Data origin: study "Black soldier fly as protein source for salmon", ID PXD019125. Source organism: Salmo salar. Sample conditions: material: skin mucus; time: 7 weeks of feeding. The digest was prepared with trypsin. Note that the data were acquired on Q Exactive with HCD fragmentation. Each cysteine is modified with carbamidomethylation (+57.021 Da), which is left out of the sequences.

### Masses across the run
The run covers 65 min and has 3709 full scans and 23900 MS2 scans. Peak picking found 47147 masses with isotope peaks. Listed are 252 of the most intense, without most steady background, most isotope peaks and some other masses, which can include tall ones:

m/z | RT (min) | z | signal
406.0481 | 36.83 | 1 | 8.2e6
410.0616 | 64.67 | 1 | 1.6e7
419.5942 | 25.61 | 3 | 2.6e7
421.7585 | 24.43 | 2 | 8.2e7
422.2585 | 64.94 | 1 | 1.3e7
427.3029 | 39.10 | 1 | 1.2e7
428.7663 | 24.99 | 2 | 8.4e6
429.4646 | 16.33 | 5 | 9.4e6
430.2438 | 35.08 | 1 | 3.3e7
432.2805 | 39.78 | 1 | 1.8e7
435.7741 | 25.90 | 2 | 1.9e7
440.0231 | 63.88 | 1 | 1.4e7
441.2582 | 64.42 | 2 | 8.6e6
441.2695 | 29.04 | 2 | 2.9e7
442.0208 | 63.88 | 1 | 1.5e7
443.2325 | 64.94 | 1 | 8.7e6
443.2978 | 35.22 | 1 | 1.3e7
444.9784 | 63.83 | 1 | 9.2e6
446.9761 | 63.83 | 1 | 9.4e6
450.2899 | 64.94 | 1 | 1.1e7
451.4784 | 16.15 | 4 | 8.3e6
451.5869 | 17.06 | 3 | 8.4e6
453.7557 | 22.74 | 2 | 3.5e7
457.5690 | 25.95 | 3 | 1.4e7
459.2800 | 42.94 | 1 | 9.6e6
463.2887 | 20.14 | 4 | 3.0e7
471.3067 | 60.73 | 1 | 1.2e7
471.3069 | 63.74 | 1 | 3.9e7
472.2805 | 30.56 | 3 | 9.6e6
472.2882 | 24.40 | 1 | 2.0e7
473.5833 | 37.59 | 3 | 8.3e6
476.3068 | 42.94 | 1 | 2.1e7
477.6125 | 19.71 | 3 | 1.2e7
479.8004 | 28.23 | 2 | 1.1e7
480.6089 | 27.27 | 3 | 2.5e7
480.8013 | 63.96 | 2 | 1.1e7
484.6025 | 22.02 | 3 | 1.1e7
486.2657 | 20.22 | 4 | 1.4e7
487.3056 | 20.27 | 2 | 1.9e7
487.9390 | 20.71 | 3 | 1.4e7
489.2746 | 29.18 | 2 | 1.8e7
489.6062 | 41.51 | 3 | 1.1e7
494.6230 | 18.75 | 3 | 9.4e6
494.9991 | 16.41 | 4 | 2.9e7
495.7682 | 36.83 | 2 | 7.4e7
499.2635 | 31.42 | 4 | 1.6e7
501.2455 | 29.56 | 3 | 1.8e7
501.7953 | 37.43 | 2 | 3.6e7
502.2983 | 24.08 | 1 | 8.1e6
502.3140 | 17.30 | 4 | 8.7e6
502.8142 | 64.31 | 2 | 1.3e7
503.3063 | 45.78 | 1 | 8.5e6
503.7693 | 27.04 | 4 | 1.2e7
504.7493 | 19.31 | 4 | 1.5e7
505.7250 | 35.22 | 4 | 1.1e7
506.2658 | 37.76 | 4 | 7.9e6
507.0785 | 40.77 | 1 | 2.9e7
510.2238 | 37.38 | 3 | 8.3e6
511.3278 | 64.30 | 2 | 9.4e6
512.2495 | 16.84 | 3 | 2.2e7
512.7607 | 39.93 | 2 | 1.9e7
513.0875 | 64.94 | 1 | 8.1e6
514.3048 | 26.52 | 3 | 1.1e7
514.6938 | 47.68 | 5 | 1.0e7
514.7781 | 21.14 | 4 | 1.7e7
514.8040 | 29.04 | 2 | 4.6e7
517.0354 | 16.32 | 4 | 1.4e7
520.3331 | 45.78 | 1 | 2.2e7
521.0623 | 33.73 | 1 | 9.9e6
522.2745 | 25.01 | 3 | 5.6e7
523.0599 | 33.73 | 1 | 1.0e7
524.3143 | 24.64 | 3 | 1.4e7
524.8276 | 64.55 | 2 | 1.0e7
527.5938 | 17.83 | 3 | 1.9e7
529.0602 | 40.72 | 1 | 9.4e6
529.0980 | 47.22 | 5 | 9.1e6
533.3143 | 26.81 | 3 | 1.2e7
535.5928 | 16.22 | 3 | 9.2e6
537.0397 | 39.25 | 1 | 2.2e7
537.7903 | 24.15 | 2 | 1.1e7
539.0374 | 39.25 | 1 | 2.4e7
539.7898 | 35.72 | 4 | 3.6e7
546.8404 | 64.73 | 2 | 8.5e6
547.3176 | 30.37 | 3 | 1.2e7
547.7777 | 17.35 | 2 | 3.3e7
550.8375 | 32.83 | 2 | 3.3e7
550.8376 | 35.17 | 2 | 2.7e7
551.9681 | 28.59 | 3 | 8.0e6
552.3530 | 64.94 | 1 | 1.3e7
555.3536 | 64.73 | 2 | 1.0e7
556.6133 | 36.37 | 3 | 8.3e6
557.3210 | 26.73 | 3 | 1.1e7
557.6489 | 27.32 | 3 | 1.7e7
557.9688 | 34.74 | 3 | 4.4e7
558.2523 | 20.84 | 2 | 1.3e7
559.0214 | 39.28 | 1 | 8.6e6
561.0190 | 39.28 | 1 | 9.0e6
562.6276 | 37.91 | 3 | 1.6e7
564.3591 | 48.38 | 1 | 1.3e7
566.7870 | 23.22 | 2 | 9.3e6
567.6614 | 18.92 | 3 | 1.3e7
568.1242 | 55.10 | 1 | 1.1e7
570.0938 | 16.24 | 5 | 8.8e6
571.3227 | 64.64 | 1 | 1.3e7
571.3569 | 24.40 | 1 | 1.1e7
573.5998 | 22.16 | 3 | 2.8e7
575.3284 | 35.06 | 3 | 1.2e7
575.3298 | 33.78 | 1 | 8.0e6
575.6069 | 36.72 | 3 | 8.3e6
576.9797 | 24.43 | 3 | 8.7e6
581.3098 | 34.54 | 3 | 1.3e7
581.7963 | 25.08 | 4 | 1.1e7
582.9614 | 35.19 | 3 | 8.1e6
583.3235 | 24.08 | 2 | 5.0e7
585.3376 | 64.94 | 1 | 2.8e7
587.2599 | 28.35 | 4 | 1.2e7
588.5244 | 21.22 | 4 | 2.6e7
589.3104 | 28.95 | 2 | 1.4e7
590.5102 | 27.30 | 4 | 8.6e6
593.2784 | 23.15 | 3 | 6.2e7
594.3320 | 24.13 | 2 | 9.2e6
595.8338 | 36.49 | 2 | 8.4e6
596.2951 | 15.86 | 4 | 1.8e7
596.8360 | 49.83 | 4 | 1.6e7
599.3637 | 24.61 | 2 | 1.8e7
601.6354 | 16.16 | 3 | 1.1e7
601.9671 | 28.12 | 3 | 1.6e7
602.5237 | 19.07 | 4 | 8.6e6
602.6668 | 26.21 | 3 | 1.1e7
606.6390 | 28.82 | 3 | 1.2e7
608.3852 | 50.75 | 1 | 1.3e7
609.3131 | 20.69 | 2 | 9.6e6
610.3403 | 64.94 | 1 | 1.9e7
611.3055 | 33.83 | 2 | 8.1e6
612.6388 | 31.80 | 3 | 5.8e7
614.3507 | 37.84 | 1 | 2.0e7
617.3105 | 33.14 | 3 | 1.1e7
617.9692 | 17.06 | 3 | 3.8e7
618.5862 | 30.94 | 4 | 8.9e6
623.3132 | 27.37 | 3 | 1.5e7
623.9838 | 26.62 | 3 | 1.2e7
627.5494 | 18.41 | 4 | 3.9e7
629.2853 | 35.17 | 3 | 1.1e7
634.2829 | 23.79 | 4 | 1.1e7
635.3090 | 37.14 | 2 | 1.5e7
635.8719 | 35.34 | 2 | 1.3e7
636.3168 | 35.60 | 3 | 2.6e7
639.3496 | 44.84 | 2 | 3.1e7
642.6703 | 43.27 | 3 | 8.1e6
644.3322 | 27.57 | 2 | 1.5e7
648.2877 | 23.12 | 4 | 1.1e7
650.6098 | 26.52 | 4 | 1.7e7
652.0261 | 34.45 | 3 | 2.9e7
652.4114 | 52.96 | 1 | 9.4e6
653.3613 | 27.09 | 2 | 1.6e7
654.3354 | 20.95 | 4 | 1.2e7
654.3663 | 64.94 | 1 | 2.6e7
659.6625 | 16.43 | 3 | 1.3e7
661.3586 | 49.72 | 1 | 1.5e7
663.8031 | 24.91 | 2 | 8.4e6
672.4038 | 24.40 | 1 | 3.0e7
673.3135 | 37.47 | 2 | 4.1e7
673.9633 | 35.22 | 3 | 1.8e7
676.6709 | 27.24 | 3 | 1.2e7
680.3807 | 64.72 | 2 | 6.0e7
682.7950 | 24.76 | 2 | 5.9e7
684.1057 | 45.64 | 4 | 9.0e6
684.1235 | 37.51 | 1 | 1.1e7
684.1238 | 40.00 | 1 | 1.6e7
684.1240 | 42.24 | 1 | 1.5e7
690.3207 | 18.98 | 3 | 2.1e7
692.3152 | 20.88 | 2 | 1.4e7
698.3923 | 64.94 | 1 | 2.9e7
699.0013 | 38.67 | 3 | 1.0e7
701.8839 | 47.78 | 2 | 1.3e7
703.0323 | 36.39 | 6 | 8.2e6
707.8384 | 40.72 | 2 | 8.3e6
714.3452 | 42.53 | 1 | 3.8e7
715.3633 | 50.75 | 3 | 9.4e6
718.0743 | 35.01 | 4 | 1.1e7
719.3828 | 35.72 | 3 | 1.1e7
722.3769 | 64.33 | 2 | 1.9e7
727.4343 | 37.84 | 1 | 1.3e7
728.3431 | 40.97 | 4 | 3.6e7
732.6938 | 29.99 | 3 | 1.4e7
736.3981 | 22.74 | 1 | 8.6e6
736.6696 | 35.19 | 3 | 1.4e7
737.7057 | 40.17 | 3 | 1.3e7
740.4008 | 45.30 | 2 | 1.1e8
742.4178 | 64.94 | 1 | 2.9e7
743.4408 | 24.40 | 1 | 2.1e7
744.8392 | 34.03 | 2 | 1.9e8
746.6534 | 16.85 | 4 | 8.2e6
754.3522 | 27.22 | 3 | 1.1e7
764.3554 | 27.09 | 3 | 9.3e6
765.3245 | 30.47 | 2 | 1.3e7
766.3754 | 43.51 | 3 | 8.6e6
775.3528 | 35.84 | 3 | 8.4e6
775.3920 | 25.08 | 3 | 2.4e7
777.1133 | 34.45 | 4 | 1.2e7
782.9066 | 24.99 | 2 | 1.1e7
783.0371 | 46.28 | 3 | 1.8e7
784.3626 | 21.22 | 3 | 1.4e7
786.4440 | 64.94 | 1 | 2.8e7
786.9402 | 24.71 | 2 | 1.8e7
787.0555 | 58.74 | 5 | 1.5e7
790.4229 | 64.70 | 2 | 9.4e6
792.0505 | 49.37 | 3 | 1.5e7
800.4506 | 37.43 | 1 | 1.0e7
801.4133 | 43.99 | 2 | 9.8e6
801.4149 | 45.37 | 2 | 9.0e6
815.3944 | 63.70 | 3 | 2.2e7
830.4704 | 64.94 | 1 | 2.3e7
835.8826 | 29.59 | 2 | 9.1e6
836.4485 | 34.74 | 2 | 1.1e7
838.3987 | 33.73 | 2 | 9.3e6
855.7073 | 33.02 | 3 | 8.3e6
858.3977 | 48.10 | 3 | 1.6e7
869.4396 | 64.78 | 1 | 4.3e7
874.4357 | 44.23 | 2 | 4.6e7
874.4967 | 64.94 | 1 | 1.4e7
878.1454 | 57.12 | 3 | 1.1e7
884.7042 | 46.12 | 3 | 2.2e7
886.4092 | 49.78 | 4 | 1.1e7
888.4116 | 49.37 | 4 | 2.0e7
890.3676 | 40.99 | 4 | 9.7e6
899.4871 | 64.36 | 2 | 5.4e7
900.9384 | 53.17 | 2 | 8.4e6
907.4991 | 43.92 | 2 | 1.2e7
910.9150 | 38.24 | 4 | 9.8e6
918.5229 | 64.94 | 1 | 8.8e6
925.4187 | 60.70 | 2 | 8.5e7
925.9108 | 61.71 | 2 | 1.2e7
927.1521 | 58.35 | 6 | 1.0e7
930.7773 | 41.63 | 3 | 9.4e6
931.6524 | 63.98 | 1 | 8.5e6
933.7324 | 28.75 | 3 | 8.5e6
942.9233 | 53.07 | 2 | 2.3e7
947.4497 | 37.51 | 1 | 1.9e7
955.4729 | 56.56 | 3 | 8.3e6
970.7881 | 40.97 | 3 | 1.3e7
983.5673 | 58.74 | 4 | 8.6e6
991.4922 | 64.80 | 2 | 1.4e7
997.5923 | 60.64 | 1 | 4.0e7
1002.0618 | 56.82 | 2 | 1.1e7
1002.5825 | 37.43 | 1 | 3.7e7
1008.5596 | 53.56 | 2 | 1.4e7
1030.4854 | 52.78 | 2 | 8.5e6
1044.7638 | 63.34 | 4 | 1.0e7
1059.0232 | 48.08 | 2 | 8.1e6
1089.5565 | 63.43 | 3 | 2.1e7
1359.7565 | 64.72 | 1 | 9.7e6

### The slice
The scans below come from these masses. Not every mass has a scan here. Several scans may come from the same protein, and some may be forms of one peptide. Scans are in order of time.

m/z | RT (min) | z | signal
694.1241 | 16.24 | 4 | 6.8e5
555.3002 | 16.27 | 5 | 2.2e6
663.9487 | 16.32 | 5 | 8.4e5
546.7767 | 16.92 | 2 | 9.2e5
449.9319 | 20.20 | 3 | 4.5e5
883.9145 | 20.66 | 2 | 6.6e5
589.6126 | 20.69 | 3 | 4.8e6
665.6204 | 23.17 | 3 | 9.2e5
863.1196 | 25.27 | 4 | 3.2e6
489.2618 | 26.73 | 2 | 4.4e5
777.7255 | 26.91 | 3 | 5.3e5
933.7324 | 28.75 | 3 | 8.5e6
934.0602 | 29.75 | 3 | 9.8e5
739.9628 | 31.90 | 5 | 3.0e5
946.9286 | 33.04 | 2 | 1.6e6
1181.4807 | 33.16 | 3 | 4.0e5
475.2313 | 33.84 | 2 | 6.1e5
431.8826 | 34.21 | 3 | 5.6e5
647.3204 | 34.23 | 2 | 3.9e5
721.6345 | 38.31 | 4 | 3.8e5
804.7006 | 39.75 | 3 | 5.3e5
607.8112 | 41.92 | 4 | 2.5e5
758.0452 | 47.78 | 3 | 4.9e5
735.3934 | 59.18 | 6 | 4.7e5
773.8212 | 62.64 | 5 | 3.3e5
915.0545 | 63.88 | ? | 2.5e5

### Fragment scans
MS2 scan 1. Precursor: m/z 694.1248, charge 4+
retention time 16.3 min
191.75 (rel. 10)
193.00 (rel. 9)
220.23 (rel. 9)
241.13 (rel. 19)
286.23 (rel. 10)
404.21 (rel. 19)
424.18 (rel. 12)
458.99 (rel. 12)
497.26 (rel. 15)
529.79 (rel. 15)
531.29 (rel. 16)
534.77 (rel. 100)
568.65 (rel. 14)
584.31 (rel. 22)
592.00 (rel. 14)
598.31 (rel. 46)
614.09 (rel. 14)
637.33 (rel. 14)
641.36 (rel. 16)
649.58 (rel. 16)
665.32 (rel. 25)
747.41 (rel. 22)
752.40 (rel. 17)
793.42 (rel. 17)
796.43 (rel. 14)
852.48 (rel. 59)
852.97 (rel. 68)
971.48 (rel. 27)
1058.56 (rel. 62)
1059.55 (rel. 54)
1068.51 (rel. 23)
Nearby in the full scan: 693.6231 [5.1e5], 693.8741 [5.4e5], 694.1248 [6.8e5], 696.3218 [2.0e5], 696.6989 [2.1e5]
ID: TRPHGITTGHHLGKPLPPDNQLKAEG isolated at M+2, 90%
Fragment assignments: [(404.21, "y4"), (971.48, "y9"), (1068.51, "y10"), (534.77, "y10^2"), (1058.56, "b10"), (529.79, "b10^2"), (598.31, "b11^2"), (747.41, "b14^2"), (852.48, "b16^2"), (568.65, "b16^3"), (752.40, "b21^3"), (241.13, "b2-17"), (424.18, "PPDN internal"), (665.32, "PPDNQL internal"), (852.97, "b16^2 isotope")]

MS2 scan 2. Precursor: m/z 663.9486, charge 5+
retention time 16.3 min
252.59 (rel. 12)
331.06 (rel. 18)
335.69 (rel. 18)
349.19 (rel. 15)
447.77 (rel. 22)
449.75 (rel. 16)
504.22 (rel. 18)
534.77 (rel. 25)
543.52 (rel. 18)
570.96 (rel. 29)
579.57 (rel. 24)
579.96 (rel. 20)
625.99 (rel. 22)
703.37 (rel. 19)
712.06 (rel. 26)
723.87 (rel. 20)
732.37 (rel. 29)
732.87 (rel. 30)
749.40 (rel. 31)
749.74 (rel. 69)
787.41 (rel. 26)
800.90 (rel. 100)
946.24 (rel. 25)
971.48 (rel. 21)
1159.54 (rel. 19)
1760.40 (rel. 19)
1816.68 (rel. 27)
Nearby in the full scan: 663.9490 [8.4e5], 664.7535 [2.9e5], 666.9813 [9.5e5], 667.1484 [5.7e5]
ID: EEQRTRPHGITTGHHLGKPLPPDNQLKAEG isolated at M+2, 60%
Fragment assignments: [(971.48, "y9"), (534.77, "y10^2"), (732.37, "b13^2"), (800.90, "b14^2"), (579.96, "b15^3"), (749.40, "b20^3"), (732.87, "b13^2 isotope"), (749.74, "b20^3 isotope")]

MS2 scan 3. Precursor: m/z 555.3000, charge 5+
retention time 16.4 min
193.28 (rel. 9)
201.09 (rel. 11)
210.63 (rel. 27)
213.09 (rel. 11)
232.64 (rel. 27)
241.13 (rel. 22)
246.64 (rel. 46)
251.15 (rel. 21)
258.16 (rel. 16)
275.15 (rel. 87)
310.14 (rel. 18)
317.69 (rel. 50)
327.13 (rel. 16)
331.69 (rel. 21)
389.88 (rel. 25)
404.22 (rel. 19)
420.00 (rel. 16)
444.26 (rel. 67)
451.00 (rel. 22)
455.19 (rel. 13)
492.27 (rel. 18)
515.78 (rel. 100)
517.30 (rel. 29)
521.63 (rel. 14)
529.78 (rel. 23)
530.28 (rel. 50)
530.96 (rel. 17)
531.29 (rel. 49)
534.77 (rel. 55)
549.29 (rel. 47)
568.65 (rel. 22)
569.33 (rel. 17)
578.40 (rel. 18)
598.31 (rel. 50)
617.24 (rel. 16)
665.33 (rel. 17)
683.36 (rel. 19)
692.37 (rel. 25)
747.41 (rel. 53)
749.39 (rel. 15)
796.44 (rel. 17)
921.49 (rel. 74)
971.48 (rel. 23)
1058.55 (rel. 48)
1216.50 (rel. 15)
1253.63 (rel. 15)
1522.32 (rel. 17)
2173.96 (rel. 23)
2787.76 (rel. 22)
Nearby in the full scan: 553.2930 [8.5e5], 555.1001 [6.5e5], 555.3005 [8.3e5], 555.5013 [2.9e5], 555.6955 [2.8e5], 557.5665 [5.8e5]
ID: TRPHGITTGHHLGKPLPPDNQLKAEG isolated at M+1, 99%
Fragment assignments: [(404.22, "y4"), (517.30, "y5"), (971.48, "y9"), (534.77, "y10^2"), (258.16, "b2"), (492.27, "b4"), (246.64, "b4^2"), (549.29, "b5"), (275.15, "b5^2"), (331.69, "b6^2"), (921.49, "b9"), (1058.55, "b10"), (529.78, "b10^2"), (598.31, "b11^2"), (683.36, "b13^2"), (747.41, "b14^2"), (530.96, "b15^3"), (568.65, "b16^3"), (241.13, "b2-17"), (201.09, "AE internal"), (213.09, "PD internal"), (251.15, "HL internal"), (310.14, "PPD internal"), (327.13, "PDN internal"), (455.19, "PDNQ internal"), (665.33, "PPDNQL internal"), (530.28, "b10^2 isotope"), (531.29, "b15^3 isotope")]

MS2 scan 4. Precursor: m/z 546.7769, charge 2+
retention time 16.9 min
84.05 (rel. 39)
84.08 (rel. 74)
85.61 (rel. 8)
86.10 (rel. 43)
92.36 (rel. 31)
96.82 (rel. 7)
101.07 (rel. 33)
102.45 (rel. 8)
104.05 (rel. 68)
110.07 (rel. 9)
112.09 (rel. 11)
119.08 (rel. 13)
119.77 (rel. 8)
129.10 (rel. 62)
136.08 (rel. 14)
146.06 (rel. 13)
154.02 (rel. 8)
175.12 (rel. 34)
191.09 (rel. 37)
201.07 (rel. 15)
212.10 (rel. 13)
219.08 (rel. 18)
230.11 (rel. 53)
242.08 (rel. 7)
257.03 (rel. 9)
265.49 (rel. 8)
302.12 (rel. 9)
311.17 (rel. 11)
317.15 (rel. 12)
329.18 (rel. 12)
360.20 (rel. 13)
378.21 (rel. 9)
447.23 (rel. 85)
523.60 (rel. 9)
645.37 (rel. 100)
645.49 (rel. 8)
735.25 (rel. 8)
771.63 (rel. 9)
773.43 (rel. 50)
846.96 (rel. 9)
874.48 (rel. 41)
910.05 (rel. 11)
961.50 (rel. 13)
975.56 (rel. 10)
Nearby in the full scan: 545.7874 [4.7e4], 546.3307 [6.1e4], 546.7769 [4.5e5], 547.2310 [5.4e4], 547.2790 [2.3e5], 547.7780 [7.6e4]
ID: MSTQVVSGGAR, 99%
Fragment assignments: [(175.12, "y1"), (360.20, "y4"), (447.23, "y5"), (645.37, "y7"), (773.43, "y8"), (874.48, "y9"), (961.50, "y10"), (219.08, "b2"), (378.21, "y8-18^2"), (201.07, "b2-18"), (302.12, "b3-18"), (191.09, "a2"), (212.10, "TQ-18 internal"), (230.11, "TQ internal"), (311.17, "TQV-18 internal"), (317.15, "STQ internal"), (329.18, "TQV internal"), (84.05, "Q-17 immonium"), (101.07, "Q immonium"), (104.05, "M immonium"), (112.09, "R-17 immonium")]

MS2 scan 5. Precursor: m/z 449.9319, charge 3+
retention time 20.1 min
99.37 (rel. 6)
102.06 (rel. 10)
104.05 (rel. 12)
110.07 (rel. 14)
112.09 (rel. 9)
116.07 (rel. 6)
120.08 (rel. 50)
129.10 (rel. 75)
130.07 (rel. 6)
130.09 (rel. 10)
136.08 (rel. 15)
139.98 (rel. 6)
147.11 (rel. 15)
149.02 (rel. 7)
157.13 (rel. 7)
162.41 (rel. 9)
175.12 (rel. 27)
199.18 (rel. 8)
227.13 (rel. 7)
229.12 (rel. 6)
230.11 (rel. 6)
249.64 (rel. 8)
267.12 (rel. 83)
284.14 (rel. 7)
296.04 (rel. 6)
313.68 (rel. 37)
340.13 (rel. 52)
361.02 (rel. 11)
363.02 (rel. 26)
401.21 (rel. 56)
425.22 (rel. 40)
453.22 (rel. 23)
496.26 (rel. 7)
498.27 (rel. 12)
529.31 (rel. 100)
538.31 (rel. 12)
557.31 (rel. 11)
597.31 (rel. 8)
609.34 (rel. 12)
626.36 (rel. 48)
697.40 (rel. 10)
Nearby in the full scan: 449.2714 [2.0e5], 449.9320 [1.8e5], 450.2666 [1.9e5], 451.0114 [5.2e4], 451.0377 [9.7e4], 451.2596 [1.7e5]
ID: no confident match

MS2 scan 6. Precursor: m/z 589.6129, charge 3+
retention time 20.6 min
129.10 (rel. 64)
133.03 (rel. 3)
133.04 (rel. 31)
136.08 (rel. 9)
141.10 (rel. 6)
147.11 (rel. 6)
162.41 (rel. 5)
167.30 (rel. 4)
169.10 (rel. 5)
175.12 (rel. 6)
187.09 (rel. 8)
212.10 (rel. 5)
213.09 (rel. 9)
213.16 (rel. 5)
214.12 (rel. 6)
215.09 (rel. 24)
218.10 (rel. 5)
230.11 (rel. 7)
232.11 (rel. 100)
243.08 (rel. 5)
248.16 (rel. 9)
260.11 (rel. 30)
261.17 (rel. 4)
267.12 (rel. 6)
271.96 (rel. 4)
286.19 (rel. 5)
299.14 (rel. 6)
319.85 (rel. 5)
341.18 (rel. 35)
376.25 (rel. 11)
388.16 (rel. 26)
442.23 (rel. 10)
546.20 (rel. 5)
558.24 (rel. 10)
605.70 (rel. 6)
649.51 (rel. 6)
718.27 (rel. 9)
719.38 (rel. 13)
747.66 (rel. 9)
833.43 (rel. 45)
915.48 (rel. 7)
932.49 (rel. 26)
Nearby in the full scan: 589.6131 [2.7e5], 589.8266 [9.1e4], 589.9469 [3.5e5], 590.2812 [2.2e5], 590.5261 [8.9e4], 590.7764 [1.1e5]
ID: CVQTSCVVNMPDKTK, 99%
Fragment assignments: [(147.11, "y1"), (248.16, "y2"), (376.25, "y3"), (719.38, "y6"), (833.43, "y7"), (932.49, "y8"), (260.11, "b2"), (388.16, "b3"), (129.10, "y1-18"), (558.24, "b5-18"), (718.27, "b6-18"), (133.04, "a1"), (232.11, "a2"), (212.10, "QT-18 internal"), (213.09, "PD internal"), (214.12, "VN internal"), (230.11, "QT internal"), (341.18, "PDK internal"), (442.23, "PDKT internal")]

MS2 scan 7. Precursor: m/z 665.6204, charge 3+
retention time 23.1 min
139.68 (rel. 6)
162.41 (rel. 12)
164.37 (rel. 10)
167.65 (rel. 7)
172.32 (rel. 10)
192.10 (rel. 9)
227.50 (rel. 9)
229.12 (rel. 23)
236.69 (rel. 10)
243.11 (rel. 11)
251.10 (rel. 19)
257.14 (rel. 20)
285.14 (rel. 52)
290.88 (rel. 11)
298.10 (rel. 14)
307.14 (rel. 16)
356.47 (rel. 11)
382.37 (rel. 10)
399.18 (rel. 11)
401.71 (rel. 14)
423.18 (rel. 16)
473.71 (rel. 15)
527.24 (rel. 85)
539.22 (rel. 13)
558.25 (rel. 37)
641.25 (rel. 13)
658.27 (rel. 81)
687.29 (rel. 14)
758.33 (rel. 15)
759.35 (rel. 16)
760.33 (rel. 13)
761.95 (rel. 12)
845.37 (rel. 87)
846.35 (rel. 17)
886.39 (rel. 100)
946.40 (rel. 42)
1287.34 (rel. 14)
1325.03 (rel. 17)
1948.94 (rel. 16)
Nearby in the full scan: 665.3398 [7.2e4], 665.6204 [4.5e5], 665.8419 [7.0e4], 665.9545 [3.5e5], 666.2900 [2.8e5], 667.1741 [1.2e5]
ID: HFNQMLDYTSAENHCK, 99%
Fragment assignments: [(307.14, "y2"), (558.25, "y4"), (687.29, "y5"), (758.33, "y6"), (845.37, "y7"), (423.18, "y7^2"), (946.40, "y8"), (473.71, "y8^2"), (285.14, "b2"), (399.18, "b3"), (527.24, "b4"), (658.27, "b5"), (886.39, "b7"), (641.25, "b5-17"), (257.14, "a2"), (229.12, "LD internal"), (243.11, "NQ internal"), (298.10, "HC internal")]

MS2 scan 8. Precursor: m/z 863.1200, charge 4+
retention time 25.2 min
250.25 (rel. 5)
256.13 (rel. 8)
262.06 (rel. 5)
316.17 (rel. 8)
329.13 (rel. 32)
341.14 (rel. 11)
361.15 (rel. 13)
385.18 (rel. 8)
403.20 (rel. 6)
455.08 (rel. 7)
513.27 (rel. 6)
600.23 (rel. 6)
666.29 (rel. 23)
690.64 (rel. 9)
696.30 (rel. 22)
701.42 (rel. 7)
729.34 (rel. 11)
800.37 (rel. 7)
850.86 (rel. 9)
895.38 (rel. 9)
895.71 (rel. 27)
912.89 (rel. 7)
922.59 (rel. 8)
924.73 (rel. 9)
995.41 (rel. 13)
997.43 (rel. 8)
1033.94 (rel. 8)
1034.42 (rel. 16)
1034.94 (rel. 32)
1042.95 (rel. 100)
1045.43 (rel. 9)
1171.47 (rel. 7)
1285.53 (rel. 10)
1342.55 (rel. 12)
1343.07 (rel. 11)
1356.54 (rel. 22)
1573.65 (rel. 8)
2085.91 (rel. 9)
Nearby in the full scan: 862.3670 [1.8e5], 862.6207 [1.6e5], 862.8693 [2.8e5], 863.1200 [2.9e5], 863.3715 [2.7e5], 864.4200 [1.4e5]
ID: TVCPAFSPENCVPGTEKTDANGCCKTCTER isolated at M+3, 85%
Fragment assignments: [(666.29, "y5"), (1171.47, "y9"), (1285.53, "y10"), (1356.54, "y11"), (850.86, "y14^2"), (1042.95, "y18^2"), (1342.55, "y23^2"), (895.38, "y23^3"), (361.15, "b3"), (1033.94, "y18-18^2"), (1034.42, "y18-17^2"), (256.13, "PGT internal"), (316.17, "PAF internal"), (329.13, "CPA internal"), (341.14, "PEN internal"), (403.20, "PAFS internal"), (513.27, "PGTEK internal"), (895.71, "y23^3 isotope")]

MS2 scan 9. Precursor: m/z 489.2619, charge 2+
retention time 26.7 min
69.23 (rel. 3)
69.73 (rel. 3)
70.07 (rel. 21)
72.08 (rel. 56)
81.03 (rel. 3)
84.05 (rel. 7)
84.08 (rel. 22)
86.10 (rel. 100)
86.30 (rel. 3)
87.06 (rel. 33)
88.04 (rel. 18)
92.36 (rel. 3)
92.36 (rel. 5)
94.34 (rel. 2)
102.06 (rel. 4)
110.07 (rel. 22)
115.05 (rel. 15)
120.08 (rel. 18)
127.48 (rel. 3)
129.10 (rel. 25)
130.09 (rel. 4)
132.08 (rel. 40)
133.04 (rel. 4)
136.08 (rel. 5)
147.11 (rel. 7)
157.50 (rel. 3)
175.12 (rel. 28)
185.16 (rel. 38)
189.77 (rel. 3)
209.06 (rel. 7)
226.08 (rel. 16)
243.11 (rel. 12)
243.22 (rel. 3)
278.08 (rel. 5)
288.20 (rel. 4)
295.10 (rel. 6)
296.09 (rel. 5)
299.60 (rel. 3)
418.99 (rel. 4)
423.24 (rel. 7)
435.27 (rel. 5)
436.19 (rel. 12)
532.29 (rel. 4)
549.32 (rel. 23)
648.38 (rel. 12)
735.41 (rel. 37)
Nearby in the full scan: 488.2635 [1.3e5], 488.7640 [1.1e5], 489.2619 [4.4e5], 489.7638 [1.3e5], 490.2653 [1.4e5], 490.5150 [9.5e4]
ID: NQSVNFLR, 99%
Fragment assignments: [(175.12, "y1"), (288.20, "y2"), (435.27, "y3"), (648.38, "y5"), (735.41, "y6"), (243.11, "b2"), (532.29, "y4-17"), (423.24, "y7-18^2"), (226.08, "b2-17"), (87.06, "a1"), (72.08, "V immonium"), (84.05, "Q-17 immonium"), (86.10, "L/I immonium"), (120.08, "F immonium")]

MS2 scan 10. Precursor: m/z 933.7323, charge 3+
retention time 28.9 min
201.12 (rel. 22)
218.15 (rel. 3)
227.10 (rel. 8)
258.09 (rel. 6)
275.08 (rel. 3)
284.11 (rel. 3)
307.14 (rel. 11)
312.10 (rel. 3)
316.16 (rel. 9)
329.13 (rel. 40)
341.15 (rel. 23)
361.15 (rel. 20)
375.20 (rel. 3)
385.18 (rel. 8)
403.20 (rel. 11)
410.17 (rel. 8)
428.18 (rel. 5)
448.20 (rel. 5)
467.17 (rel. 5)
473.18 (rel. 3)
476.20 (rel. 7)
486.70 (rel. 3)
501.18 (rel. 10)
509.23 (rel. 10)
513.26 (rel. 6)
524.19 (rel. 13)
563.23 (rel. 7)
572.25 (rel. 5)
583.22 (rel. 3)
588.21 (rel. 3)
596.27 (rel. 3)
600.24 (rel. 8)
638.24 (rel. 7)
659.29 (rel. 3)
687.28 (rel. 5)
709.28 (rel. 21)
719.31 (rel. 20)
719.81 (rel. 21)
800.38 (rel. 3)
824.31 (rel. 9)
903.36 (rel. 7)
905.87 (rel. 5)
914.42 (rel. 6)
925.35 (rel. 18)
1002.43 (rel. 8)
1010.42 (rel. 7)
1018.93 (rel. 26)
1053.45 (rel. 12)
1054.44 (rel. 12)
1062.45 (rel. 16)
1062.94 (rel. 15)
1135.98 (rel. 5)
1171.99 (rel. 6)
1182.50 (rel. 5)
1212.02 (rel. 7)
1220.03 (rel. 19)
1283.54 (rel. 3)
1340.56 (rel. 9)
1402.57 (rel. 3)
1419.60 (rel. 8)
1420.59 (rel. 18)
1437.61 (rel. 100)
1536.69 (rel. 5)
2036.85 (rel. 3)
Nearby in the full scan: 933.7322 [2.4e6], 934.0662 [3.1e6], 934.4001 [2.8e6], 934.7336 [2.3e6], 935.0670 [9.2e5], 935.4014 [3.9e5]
ID: TVCPAFSPENCVPGTEKTDANGCCK, 99%
Fragment assignments: [(307.14, "y2"), (467.17, "y3"), (524.19, "y4"), (638.24, "y5"), (709.28, "y6"), (824.31, "y7"), (925.35, "y8"), (1053.45, "y9"), (1283.54, "y11"), (1340.56, "y12"), (1437.61, "y13"), (719.31, "y13^2"), (1536.69, "y14"), (905.87, "y16^2"), (2036.85, "y18"), (1018.93, "y18^2"), (1062.45, "y19^2"), (1135.98, "y20^2"), (1220.03, "y22^2"), (201.12, "b2"), (361.15, "b3"), (1419.60, "y13-18"), (1420.59, "y13-17"), (1010.42, "y18-17^2"), (227.10, "PE internal"), (258.09, "CP internal"), (275.08, "NC internal"), (316.16, "PAF internal"), (329.13, "CPA internal"), (341.15, "PEN internal"), (403.20, "PAFS internal"), (428.18, "SPEN internal"), (476.20, "CPAF internal"), (513.26, "PGTEK internal"), (600.24, "PENCV internal"), (719.81, "y13^2 isotope")]

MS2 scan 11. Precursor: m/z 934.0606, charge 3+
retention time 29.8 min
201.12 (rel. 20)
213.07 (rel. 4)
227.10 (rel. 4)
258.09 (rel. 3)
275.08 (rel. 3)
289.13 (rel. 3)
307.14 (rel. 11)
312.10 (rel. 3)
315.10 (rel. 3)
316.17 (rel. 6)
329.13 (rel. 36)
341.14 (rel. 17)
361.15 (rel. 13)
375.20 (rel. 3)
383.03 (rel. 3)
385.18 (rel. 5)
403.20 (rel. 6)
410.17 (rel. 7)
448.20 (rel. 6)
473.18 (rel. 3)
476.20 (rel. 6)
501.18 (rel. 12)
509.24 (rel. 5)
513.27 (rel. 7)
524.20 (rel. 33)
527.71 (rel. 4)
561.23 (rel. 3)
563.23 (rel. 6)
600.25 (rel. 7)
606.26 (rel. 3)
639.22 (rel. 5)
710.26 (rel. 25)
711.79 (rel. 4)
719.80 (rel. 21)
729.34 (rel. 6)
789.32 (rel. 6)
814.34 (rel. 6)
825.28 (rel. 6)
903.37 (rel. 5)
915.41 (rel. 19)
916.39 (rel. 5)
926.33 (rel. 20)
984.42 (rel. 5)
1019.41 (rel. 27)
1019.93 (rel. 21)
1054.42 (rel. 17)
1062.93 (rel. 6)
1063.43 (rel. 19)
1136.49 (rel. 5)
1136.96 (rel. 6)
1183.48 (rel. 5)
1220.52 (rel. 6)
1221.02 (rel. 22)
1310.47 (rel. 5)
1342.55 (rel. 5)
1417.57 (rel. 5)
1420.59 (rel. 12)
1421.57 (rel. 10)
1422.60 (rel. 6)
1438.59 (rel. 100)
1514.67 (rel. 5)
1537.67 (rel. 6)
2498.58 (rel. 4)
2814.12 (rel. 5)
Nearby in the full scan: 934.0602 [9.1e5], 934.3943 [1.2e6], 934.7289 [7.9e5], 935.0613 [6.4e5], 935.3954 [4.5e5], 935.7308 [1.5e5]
Relative to scan 10, the neutral mass is about 0.98 Da heavier. Shared peaks include scan 10's b2, b3, y2 and y4. Shifted by that mass: that scan's y5 to 639.22, y6 to 710.26, y7 to 825.28, y8 to 926.33, y9 to 1054.42.
ID: TVCPAFSPENCVPGTEKTDAN[+0.9840]GCCK, 99%
Fragment assignments: [(307.14, "y2"), (524.20, "y4"), (639.22, "y5"), (710.26, "y6"), (825.28, "y7"), (926.33, "y8"), (1054.42, "y9"), (527.71, "y9^2"), (1183.48, "y10"), (1438.59, "y13"), (719.80, "y13^2"), (1537.67, "y14"), (1019.41, "y18^2"), (1062.93, "y19^2"), (1136.49, "y20^2"), (1220.52, "y22^2"), (201.12, "b2"), (361.15, "b3"), (1420.59, "y13-18"), (1421.57, "y13-17"), (227.10, "PE internal"), (258.09, "CP internal"), (275.08, "NC internal"), (316.17, "PAF internal"), (329.13, "CPA internal"), (341.14, "PEN internal"), (403.20, "PAFS internal"), (476.20, "CPAF internal"), (501.18, "PENC internal"), (513.27, "PGTEK internal"), (600.25, "PENCV internal")]

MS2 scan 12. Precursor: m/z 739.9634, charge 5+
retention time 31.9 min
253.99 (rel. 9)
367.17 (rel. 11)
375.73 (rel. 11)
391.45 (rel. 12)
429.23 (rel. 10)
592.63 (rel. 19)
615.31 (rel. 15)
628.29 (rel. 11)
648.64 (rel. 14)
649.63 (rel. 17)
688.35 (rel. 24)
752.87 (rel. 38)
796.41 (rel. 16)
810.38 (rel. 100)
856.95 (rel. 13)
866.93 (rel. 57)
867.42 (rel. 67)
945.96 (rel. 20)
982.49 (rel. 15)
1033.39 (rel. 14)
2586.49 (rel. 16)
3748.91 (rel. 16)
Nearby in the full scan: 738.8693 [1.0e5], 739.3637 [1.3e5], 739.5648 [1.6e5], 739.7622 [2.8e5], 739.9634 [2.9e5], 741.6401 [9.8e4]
ID: SVKTGAHLVSTHNAEENNALDEFTQWSSRPNPR isolated at M+3, 50%; SVKTGAHLVSTHN[+0.9840]AEENNALDEFTQWSSRPNPR isolated at M+2, 5%
Fragment assignments, assuming the first: [(688.35, "y11^2"), (752.87, "y12^2"), (810.38, "y13^2"), (866.93, "y14^2"), (592.63, "b17^3"), (796.41, "y7-17"), (982.49, "y8-17"), (367.17, "TGAH internal"), (867.42, "y14^2 isotope")]

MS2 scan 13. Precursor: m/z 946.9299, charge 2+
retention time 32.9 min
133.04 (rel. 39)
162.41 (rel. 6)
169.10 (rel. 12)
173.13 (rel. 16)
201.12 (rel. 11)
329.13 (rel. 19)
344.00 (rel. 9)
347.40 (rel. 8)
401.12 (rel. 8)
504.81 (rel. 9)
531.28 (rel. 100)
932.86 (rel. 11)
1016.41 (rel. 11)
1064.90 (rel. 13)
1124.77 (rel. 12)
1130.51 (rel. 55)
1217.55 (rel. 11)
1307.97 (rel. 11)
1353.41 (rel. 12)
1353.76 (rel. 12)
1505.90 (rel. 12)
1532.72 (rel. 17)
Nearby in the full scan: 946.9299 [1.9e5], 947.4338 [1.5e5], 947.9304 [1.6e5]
Compared with scan 10, this peptide measures about 906.33 Da lighter. Shared peaks include that scan's b2. Moved by the same mass: that scan's y13 to 531.28 (y5 here), y18 to 1130.51 (y10 here).
ID: TVCPAFSPENCVPGTEK, 90%
Fragment assignments: [(531.28, "y5"), (1130.51, "y10"), (1217.55, "y11"), (1532.72, "y14"), (201.12, "b2"), (173.13, "a2"), (169.10, "PA internal"), (329.13, "CPA internal"), (133.04, "C(cam) immonium")]

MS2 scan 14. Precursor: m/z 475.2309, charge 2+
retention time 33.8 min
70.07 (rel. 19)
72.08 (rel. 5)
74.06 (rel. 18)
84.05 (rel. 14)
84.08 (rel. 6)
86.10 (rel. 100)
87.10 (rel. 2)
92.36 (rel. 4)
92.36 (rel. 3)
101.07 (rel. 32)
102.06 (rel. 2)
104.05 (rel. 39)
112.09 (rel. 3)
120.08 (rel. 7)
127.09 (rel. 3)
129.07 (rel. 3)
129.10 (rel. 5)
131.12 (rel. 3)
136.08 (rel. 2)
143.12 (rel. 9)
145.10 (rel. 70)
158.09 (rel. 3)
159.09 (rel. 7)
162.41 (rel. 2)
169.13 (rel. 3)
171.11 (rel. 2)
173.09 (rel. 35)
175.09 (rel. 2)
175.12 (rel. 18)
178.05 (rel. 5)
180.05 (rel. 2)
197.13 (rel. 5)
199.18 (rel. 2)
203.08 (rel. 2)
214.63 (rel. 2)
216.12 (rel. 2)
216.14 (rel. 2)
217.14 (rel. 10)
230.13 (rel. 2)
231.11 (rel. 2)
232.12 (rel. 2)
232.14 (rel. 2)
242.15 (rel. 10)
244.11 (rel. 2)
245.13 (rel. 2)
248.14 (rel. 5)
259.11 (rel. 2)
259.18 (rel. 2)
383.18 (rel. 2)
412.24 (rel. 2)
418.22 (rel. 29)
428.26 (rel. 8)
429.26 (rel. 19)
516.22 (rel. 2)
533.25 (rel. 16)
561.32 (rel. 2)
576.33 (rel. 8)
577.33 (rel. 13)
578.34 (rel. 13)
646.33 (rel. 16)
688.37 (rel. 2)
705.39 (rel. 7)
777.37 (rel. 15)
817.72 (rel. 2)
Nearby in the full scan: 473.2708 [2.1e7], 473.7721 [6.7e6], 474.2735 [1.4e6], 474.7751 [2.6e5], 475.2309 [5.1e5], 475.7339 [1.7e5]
ID: TAMLDGWR, 98%
Fragment assignments: [(175.12, "y1"), (418.22, "y3"), (533.25, "y4"), (646.33, "y5"), (777.37, "y6"), (173.09, "b2"), (158.09, "y1-17"), (516.22, "y4-17"), (74.06, "a1"), (145.10, "a2"), (175.09, "AM-28 internal"), (203.08, "AM internal"), (217.14, "ML-28 internal"), (244.11, "GW internal"), (245.13, "ML internal"), (86.10, "L/I immonium"), (104.05, "M immonium"), (112.09, "R-17 immonium"), (159.09, "W immonium")]

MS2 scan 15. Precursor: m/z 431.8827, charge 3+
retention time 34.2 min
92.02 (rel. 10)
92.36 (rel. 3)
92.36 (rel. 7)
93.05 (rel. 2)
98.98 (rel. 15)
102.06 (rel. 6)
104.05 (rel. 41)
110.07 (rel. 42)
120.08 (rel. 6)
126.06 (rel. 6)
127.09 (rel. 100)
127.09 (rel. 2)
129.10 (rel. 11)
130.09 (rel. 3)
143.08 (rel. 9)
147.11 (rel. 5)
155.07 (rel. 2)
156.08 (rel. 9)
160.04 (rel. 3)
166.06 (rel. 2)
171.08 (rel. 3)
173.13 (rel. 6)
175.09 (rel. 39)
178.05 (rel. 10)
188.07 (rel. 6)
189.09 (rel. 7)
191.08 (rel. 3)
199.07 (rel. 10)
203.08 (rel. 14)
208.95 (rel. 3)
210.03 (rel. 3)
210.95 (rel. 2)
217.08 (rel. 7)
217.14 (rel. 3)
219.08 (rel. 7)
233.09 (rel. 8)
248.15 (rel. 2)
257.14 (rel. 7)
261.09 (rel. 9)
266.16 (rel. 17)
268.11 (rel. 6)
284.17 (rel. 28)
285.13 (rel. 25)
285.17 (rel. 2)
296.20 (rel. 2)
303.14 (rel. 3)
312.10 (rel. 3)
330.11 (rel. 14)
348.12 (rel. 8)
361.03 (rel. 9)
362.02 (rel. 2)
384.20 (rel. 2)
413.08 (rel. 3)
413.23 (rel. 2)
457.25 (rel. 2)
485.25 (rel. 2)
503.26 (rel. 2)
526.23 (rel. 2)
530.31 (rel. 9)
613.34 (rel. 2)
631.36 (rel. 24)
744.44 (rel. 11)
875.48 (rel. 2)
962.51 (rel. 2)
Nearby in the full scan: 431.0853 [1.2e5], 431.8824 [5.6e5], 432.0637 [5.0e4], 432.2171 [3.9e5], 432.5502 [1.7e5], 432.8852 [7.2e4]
ID: AMESMITVFHK, 99%
Fragment assignments: [(147.11, "y1"), (284.17, "y2"), (530.31, "y4"), (631.36, "y5"), (744.44, "y6"), (875.48, "y7"), (962.51, "y8"), (203.08, "b2"), (129.10, "y1-18"), (130.09, "y1-17"), (266.16, "y2-18"), (413.23, "y3-18"), (613.34, "y5-18"), (175.09, "a2"), (330.11, "MES-18 internal"), (348.12, "MES internal"), (384.20, "VFH internal"), (485.25, "TVFH internal"), (102.06, "E immonium"), (104.05, "M immonium"), (110.07, "H immonium"), (120.08, "F immonium")]

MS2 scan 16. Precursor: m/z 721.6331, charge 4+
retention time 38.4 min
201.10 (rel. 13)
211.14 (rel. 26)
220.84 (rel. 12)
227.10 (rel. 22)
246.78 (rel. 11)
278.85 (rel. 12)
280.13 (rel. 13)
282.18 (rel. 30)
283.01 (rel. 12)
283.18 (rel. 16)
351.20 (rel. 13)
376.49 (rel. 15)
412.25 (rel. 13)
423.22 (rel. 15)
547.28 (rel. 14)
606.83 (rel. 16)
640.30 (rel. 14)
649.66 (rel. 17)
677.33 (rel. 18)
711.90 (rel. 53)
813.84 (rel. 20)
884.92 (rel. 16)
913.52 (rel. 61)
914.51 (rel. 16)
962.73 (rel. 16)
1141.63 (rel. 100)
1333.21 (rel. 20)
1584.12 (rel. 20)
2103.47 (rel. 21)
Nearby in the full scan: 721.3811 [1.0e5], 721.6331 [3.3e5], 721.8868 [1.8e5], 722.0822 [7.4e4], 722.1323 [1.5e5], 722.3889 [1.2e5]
ID: EAPEPVPDSPAIVSAPLAPMPVCPGKKK isolated at M+1, 60%
Fragment assignments: [(913.52, "y8"), (1141.63, "y10"), (606.83, "y11^2"), (711.90, "y13^2"), (1333.21, "y26-17^2"), (280.13, "b3-18"), (211.14, "PL internal"), (227.10, "PE internal"), (282.18, "PAI internal"), (423.22, "PEPV internal")]

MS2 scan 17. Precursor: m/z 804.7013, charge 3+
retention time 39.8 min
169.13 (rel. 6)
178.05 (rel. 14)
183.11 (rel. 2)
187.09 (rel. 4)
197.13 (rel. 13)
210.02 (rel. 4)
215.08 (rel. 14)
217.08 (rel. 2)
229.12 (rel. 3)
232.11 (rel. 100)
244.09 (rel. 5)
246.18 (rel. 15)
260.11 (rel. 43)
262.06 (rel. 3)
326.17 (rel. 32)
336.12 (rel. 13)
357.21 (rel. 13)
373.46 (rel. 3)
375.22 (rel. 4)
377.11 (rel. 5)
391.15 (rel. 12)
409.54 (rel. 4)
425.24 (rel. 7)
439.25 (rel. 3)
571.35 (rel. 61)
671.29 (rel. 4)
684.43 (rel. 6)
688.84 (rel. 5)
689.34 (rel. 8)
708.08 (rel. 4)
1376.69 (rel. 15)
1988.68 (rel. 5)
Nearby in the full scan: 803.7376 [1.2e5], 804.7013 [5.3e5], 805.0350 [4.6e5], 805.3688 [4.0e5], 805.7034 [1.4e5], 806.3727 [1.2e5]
ID: CVMYTCDKTYDQYIPVEVK, 90%
Fragment assignments: [(246.18, "y2"), (375.22, "y3"), (571.35, "y5"), (684.43, "y6"), (260.11, "b2"), (391.15, "b3"), (357.21, "y3-18"), (232.11, "a2"), (169.13, "PV-28 internal"), (197.13, "PV internal"), (229.12, "VE internal"), (244.09, "DQ internal"), (326.17, "PVE internal"), (377.11, "TCD internal"), (425.24, "PVEV internal"), (439.25, "IPVE internal")]

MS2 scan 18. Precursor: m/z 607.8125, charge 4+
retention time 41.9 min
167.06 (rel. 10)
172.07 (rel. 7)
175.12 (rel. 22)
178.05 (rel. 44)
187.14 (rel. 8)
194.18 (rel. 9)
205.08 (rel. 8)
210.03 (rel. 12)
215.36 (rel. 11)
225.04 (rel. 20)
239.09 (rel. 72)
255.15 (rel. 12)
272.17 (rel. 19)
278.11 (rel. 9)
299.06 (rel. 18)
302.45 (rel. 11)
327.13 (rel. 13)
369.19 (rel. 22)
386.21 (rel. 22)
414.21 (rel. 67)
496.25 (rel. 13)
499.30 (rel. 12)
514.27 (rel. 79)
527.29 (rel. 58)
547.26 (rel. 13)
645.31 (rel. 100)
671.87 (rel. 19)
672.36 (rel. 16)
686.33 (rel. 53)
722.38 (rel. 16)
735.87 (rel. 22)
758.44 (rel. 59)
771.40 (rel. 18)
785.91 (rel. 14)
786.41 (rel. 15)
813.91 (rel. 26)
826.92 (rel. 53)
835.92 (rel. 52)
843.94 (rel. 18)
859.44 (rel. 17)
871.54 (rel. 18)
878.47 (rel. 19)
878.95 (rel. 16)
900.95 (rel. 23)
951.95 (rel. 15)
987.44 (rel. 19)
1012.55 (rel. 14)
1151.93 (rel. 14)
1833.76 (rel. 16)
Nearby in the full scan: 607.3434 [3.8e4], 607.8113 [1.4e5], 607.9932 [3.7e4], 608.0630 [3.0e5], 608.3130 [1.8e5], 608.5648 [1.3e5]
ID: RAGELTDDEVERVVTIMQNPR, 99%
Fragment assignments: [(175.12, "y1"), (272.17, "y2"), (386.21, "y3"), (514.27, "y4"), (645.31, "y5"), (859.44, "y7"), (671.87, "y11^2"), (900.95, "y15^2"), (414.21, "b4"), (527.29, "b5"), (987.44, "b9"), (686.33, "b12^2"), (735.87, "b13^2"), (835.92, "b15^2"), (255.15, "y2-17"), (369.19, "y3-17"), (826.92, "b15-18^2"), (499.30, "a5")]

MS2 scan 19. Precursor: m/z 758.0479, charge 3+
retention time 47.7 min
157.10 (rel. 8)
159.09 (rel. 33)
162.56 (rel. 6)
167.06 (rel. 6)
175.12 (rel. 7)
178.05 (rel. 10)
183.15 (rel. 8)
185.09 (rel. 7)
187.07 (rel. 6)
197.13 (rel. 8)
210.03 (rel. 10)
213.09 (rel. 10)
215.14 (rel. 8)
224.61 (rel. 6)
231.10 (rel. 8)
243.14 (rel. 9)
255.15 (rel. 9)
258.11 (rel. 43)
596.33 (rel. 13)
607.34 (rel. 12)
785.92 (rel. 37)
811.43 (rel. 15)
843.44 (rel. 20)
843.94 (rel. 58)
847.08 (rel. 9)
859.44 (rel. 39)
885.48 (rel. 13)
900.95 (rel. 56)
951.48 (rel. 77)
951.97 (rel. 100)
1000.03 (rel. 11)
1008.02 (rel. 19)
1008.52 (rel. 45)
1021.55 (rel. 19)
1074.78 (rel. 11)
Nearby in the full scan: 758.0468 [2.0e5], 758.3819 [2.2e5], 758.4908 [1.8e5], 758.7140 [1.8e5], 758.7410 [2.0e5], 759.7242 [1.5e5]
Relative to scan 18, the neutral mass is about 156.10 Da lighter. Recurring here: scan 18's y1, y7 and y15^2. Moved by the same mass: scan 18's b4 to 258.11 (b3 here).
ID: AGELTDDEVERVVTIMQNPR, 90%
Fragment assignments: [(175.12, "y1"), (859.44, "y7"), (607.34, "y10^2"), (785.92, "y13^2"), (843.44, "y14^2"), (900.95, "y15^2"), (951.48, "y16^2"), (1008.02, "y17^2"), (258.11, "b3"), (255.15, "y2-17"), (187.07, "GE internal"), (197.13, "LT-18 internal"), (215.14, "LT internal"), (951.97, "y16^2 isotope")]

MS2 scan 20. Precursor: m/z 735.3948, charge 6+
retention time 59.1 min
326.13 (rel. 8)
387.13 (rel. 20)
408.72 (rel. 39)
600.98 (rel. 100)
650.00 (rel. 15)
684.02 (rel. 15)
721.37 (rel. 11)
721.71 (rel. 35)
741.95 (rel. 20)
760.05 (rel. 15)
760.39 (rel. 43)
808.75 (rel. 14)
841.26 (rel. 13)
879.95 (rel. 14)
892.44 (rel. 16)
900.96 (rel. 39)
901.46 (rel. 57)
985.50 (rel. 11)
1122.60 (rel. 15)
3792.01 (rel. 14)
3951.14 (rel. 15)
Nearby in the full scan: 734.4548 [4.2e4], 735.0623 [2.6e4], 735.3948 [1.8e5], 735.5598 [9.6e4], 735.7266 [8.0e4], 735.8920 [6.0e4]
ID: LKTLLVERPLTFAPCELFDLTFPGGFMLRPEVREEQR isolated at M+2, 60%
Fragment assignments: [(408.72, "y6^2"), (900.96, "y15^2"), (600.98, "y15^3"), (650.00, "y16^3"), (721.37, "y18^3"), (808.75, "y20^3"), (741.95, "b13^2"), (1122.60, "b19^2"), (892.44, "y15-17^2"), (387.13, "PCE internal"), (901.46, "y15^2 isotope")]

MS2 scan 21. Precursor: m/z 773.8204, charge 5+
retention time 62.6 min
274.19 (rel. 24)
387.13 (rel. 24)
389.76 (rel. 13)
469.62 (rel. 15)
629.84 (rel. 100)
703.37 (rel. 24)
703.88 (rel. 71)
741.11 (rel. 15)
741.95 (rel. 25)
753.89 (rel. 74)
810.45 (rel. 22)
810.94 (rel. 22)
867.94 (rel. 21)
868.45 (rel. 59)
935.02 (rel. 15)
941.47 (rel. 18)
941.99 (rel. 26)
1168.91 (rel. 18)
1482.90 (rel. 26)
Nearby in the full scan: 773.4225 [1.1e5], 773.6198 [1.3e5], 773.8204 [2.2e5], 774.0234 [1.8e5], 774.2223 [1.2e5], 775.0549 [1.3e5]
ID: LKTLLVERPLTFAPCELFDLTFPGGFMLRPEVR isolated at M+2, 90%
Fragment assignments: [(274.19, "y2"), (629.84, "y11^2"), (703.37, "y12^2"), (753.89, "y13^2"), (810.45, "y14^2"), (867.94, "y15^2"), (941.47, "y16^2"), (1482.90, "b13"), (741.95, "b13^2"), (935.02, "b16^2"), (387.13, "PCE internal"), (703.88, "y12^2 isotope"), (868.45, "y15^2 isotope")]

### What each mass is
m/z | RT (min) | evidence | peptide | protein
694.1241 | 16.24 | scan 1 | TRPHGITTGHHLGKPLPPDNQLKAEG isolated at M+2 | NAD(P)H dehydrogenase [quinone] 1 isoform X1 (A0ABM3E9D5)
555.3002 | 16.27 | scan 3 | TRPHGITTGHHLGKPLPPDNQLKAEG isolated at M+1 | NAD(P)H dehydrogenase [quinone] 1 isoform X1 (A0ABM3E9D5)
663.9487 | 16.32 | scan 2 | EEQRTRPHGITTGHHLGKPLPPDNQLKAEG isolated at M+2 (uncertain) | NAD(P)H dehydrogenase [quinone] 1 isoform X1 (A0ABM3E9D5), if the peptide is right
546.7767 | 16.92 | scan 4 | MSTQVVSGGAR | ahsg2
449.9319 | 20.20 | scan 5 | unlabelled | -
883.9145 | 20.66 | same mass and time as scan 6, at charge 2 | CVQTSCVVNMPDKTK | Intestinal mucin-like protein (A0ABM3CIE7)
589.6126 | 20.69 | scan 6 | CVQTSCVVNMPDKTK | Intestinal mucin-like protein (A0ABM3CIE7)
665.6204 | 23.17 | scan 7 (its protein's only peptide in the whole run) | HFNQMLDYTSAENHCK | Lectin (A0A1S3QVR5) (rests on one peptide)
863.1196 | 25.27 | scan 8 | TVCPAFSPENCVPGTEKTDANGCCKTCTER isolated at M+3 | Intestinal mucin-like protein (A0ABM3CIE7)
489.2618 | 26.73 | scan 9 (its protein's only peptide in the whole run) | NQSVNFLR | CHM1B (rests on one peptide)
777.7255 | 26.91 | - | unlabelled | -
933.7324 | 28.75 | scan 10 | TVCPAFSPENCVPGTEKTDANGCCK | Intestinal mucin-like protein (A0ABM3CIE7)
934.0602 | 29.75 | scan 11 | TVCPAFSPENCVPGTEKTDAN[+0.9840]GCCK | Intestinal mucin-like protein (A0ABM3CIE7)
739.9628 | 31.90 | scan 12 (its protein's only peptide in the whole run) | SVKTGAHLVSTHNAEENNALDEFTQWSSRPNPR isolated at M+3 (only a guess) | Lectin (A0A1S3QVR5), if the peptide is right (rests on one peptide)
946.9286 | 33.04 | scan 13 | TVCPAFSPENCVPGTEK | Intestinal mucin-like protein (A0ABM3CIE7)
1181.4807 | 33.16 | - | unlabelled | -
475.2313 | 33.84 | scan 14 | TAMLDGWR | NAD(P)H dehydrogenase [quinone] 1 isoform X1 (A0ABM3E9D5)
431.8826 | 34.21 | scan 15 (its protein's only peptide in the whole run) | AMESMITVFHK | S10A1 (rests on one peptide)
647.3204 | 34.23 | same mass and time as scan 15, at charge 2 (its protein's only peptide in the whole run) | AMESMITVFHK | S10A1 (rests on one peptide)
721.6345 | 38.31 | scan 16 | EAPEPVPDSPAIVSAPLAPMPVCPGKKK isolated at M+1 (uncertain) | ahsg2, if the peptide is right
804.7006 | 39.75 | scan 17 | CVMYTCDKTYDQYIPVEVK | Intestinal mucin-like protein (A0ABM3CIE7)
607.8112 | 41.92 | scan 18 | RAGELTDDEVERVVTIMQNPR | RPS18
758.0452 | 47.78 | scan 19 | AGELTDDEVERVVTIMQNPR | RPS18
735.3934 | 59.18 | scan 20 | LKTLLVERPLTFAPCELFDLTFPGGFMLRPEVREEQR isolated at M+2 (uncertain) | NAD(P)H dehydrogenase [quinone] 1 isoform X1 (A0ABM3E9D5), if the peptide is right
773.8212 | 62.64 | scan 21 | LKTLLVERPLTFAPCELFDLTFPGGFMLRPEVR isolated at M+2 | NAD(P)H dehydrogenase [quinone] 1 isoform X1 (A0ABM3E9D5)
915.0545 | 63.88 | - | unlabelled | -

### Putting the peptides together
- Scans 1, 3, 14 and 21: 3 peptides of NAD(P)H dehydrogenase [quinone] 1 isoform X1 (LOC106592157, A0ABM3E9D5). These scans cover residues 217-224, 227-259 and 264-289 of its 289 residues. Scans 2 and 20 may belong here too.
- Scans 6, 8, 10, 11, 13 and 17: 5 peptides of Intestinal mucin-like protein (LOC106591145, A0ABM3CIE7). These scans cover residues 808-822 and 838-886 of its 994 residues.
- Scans 18 and 19: 2 peptides of Small ribosomal subunit protein uS13 (RPS18, A7KIL2). These scans cover residues 55-75 of its 152 residues.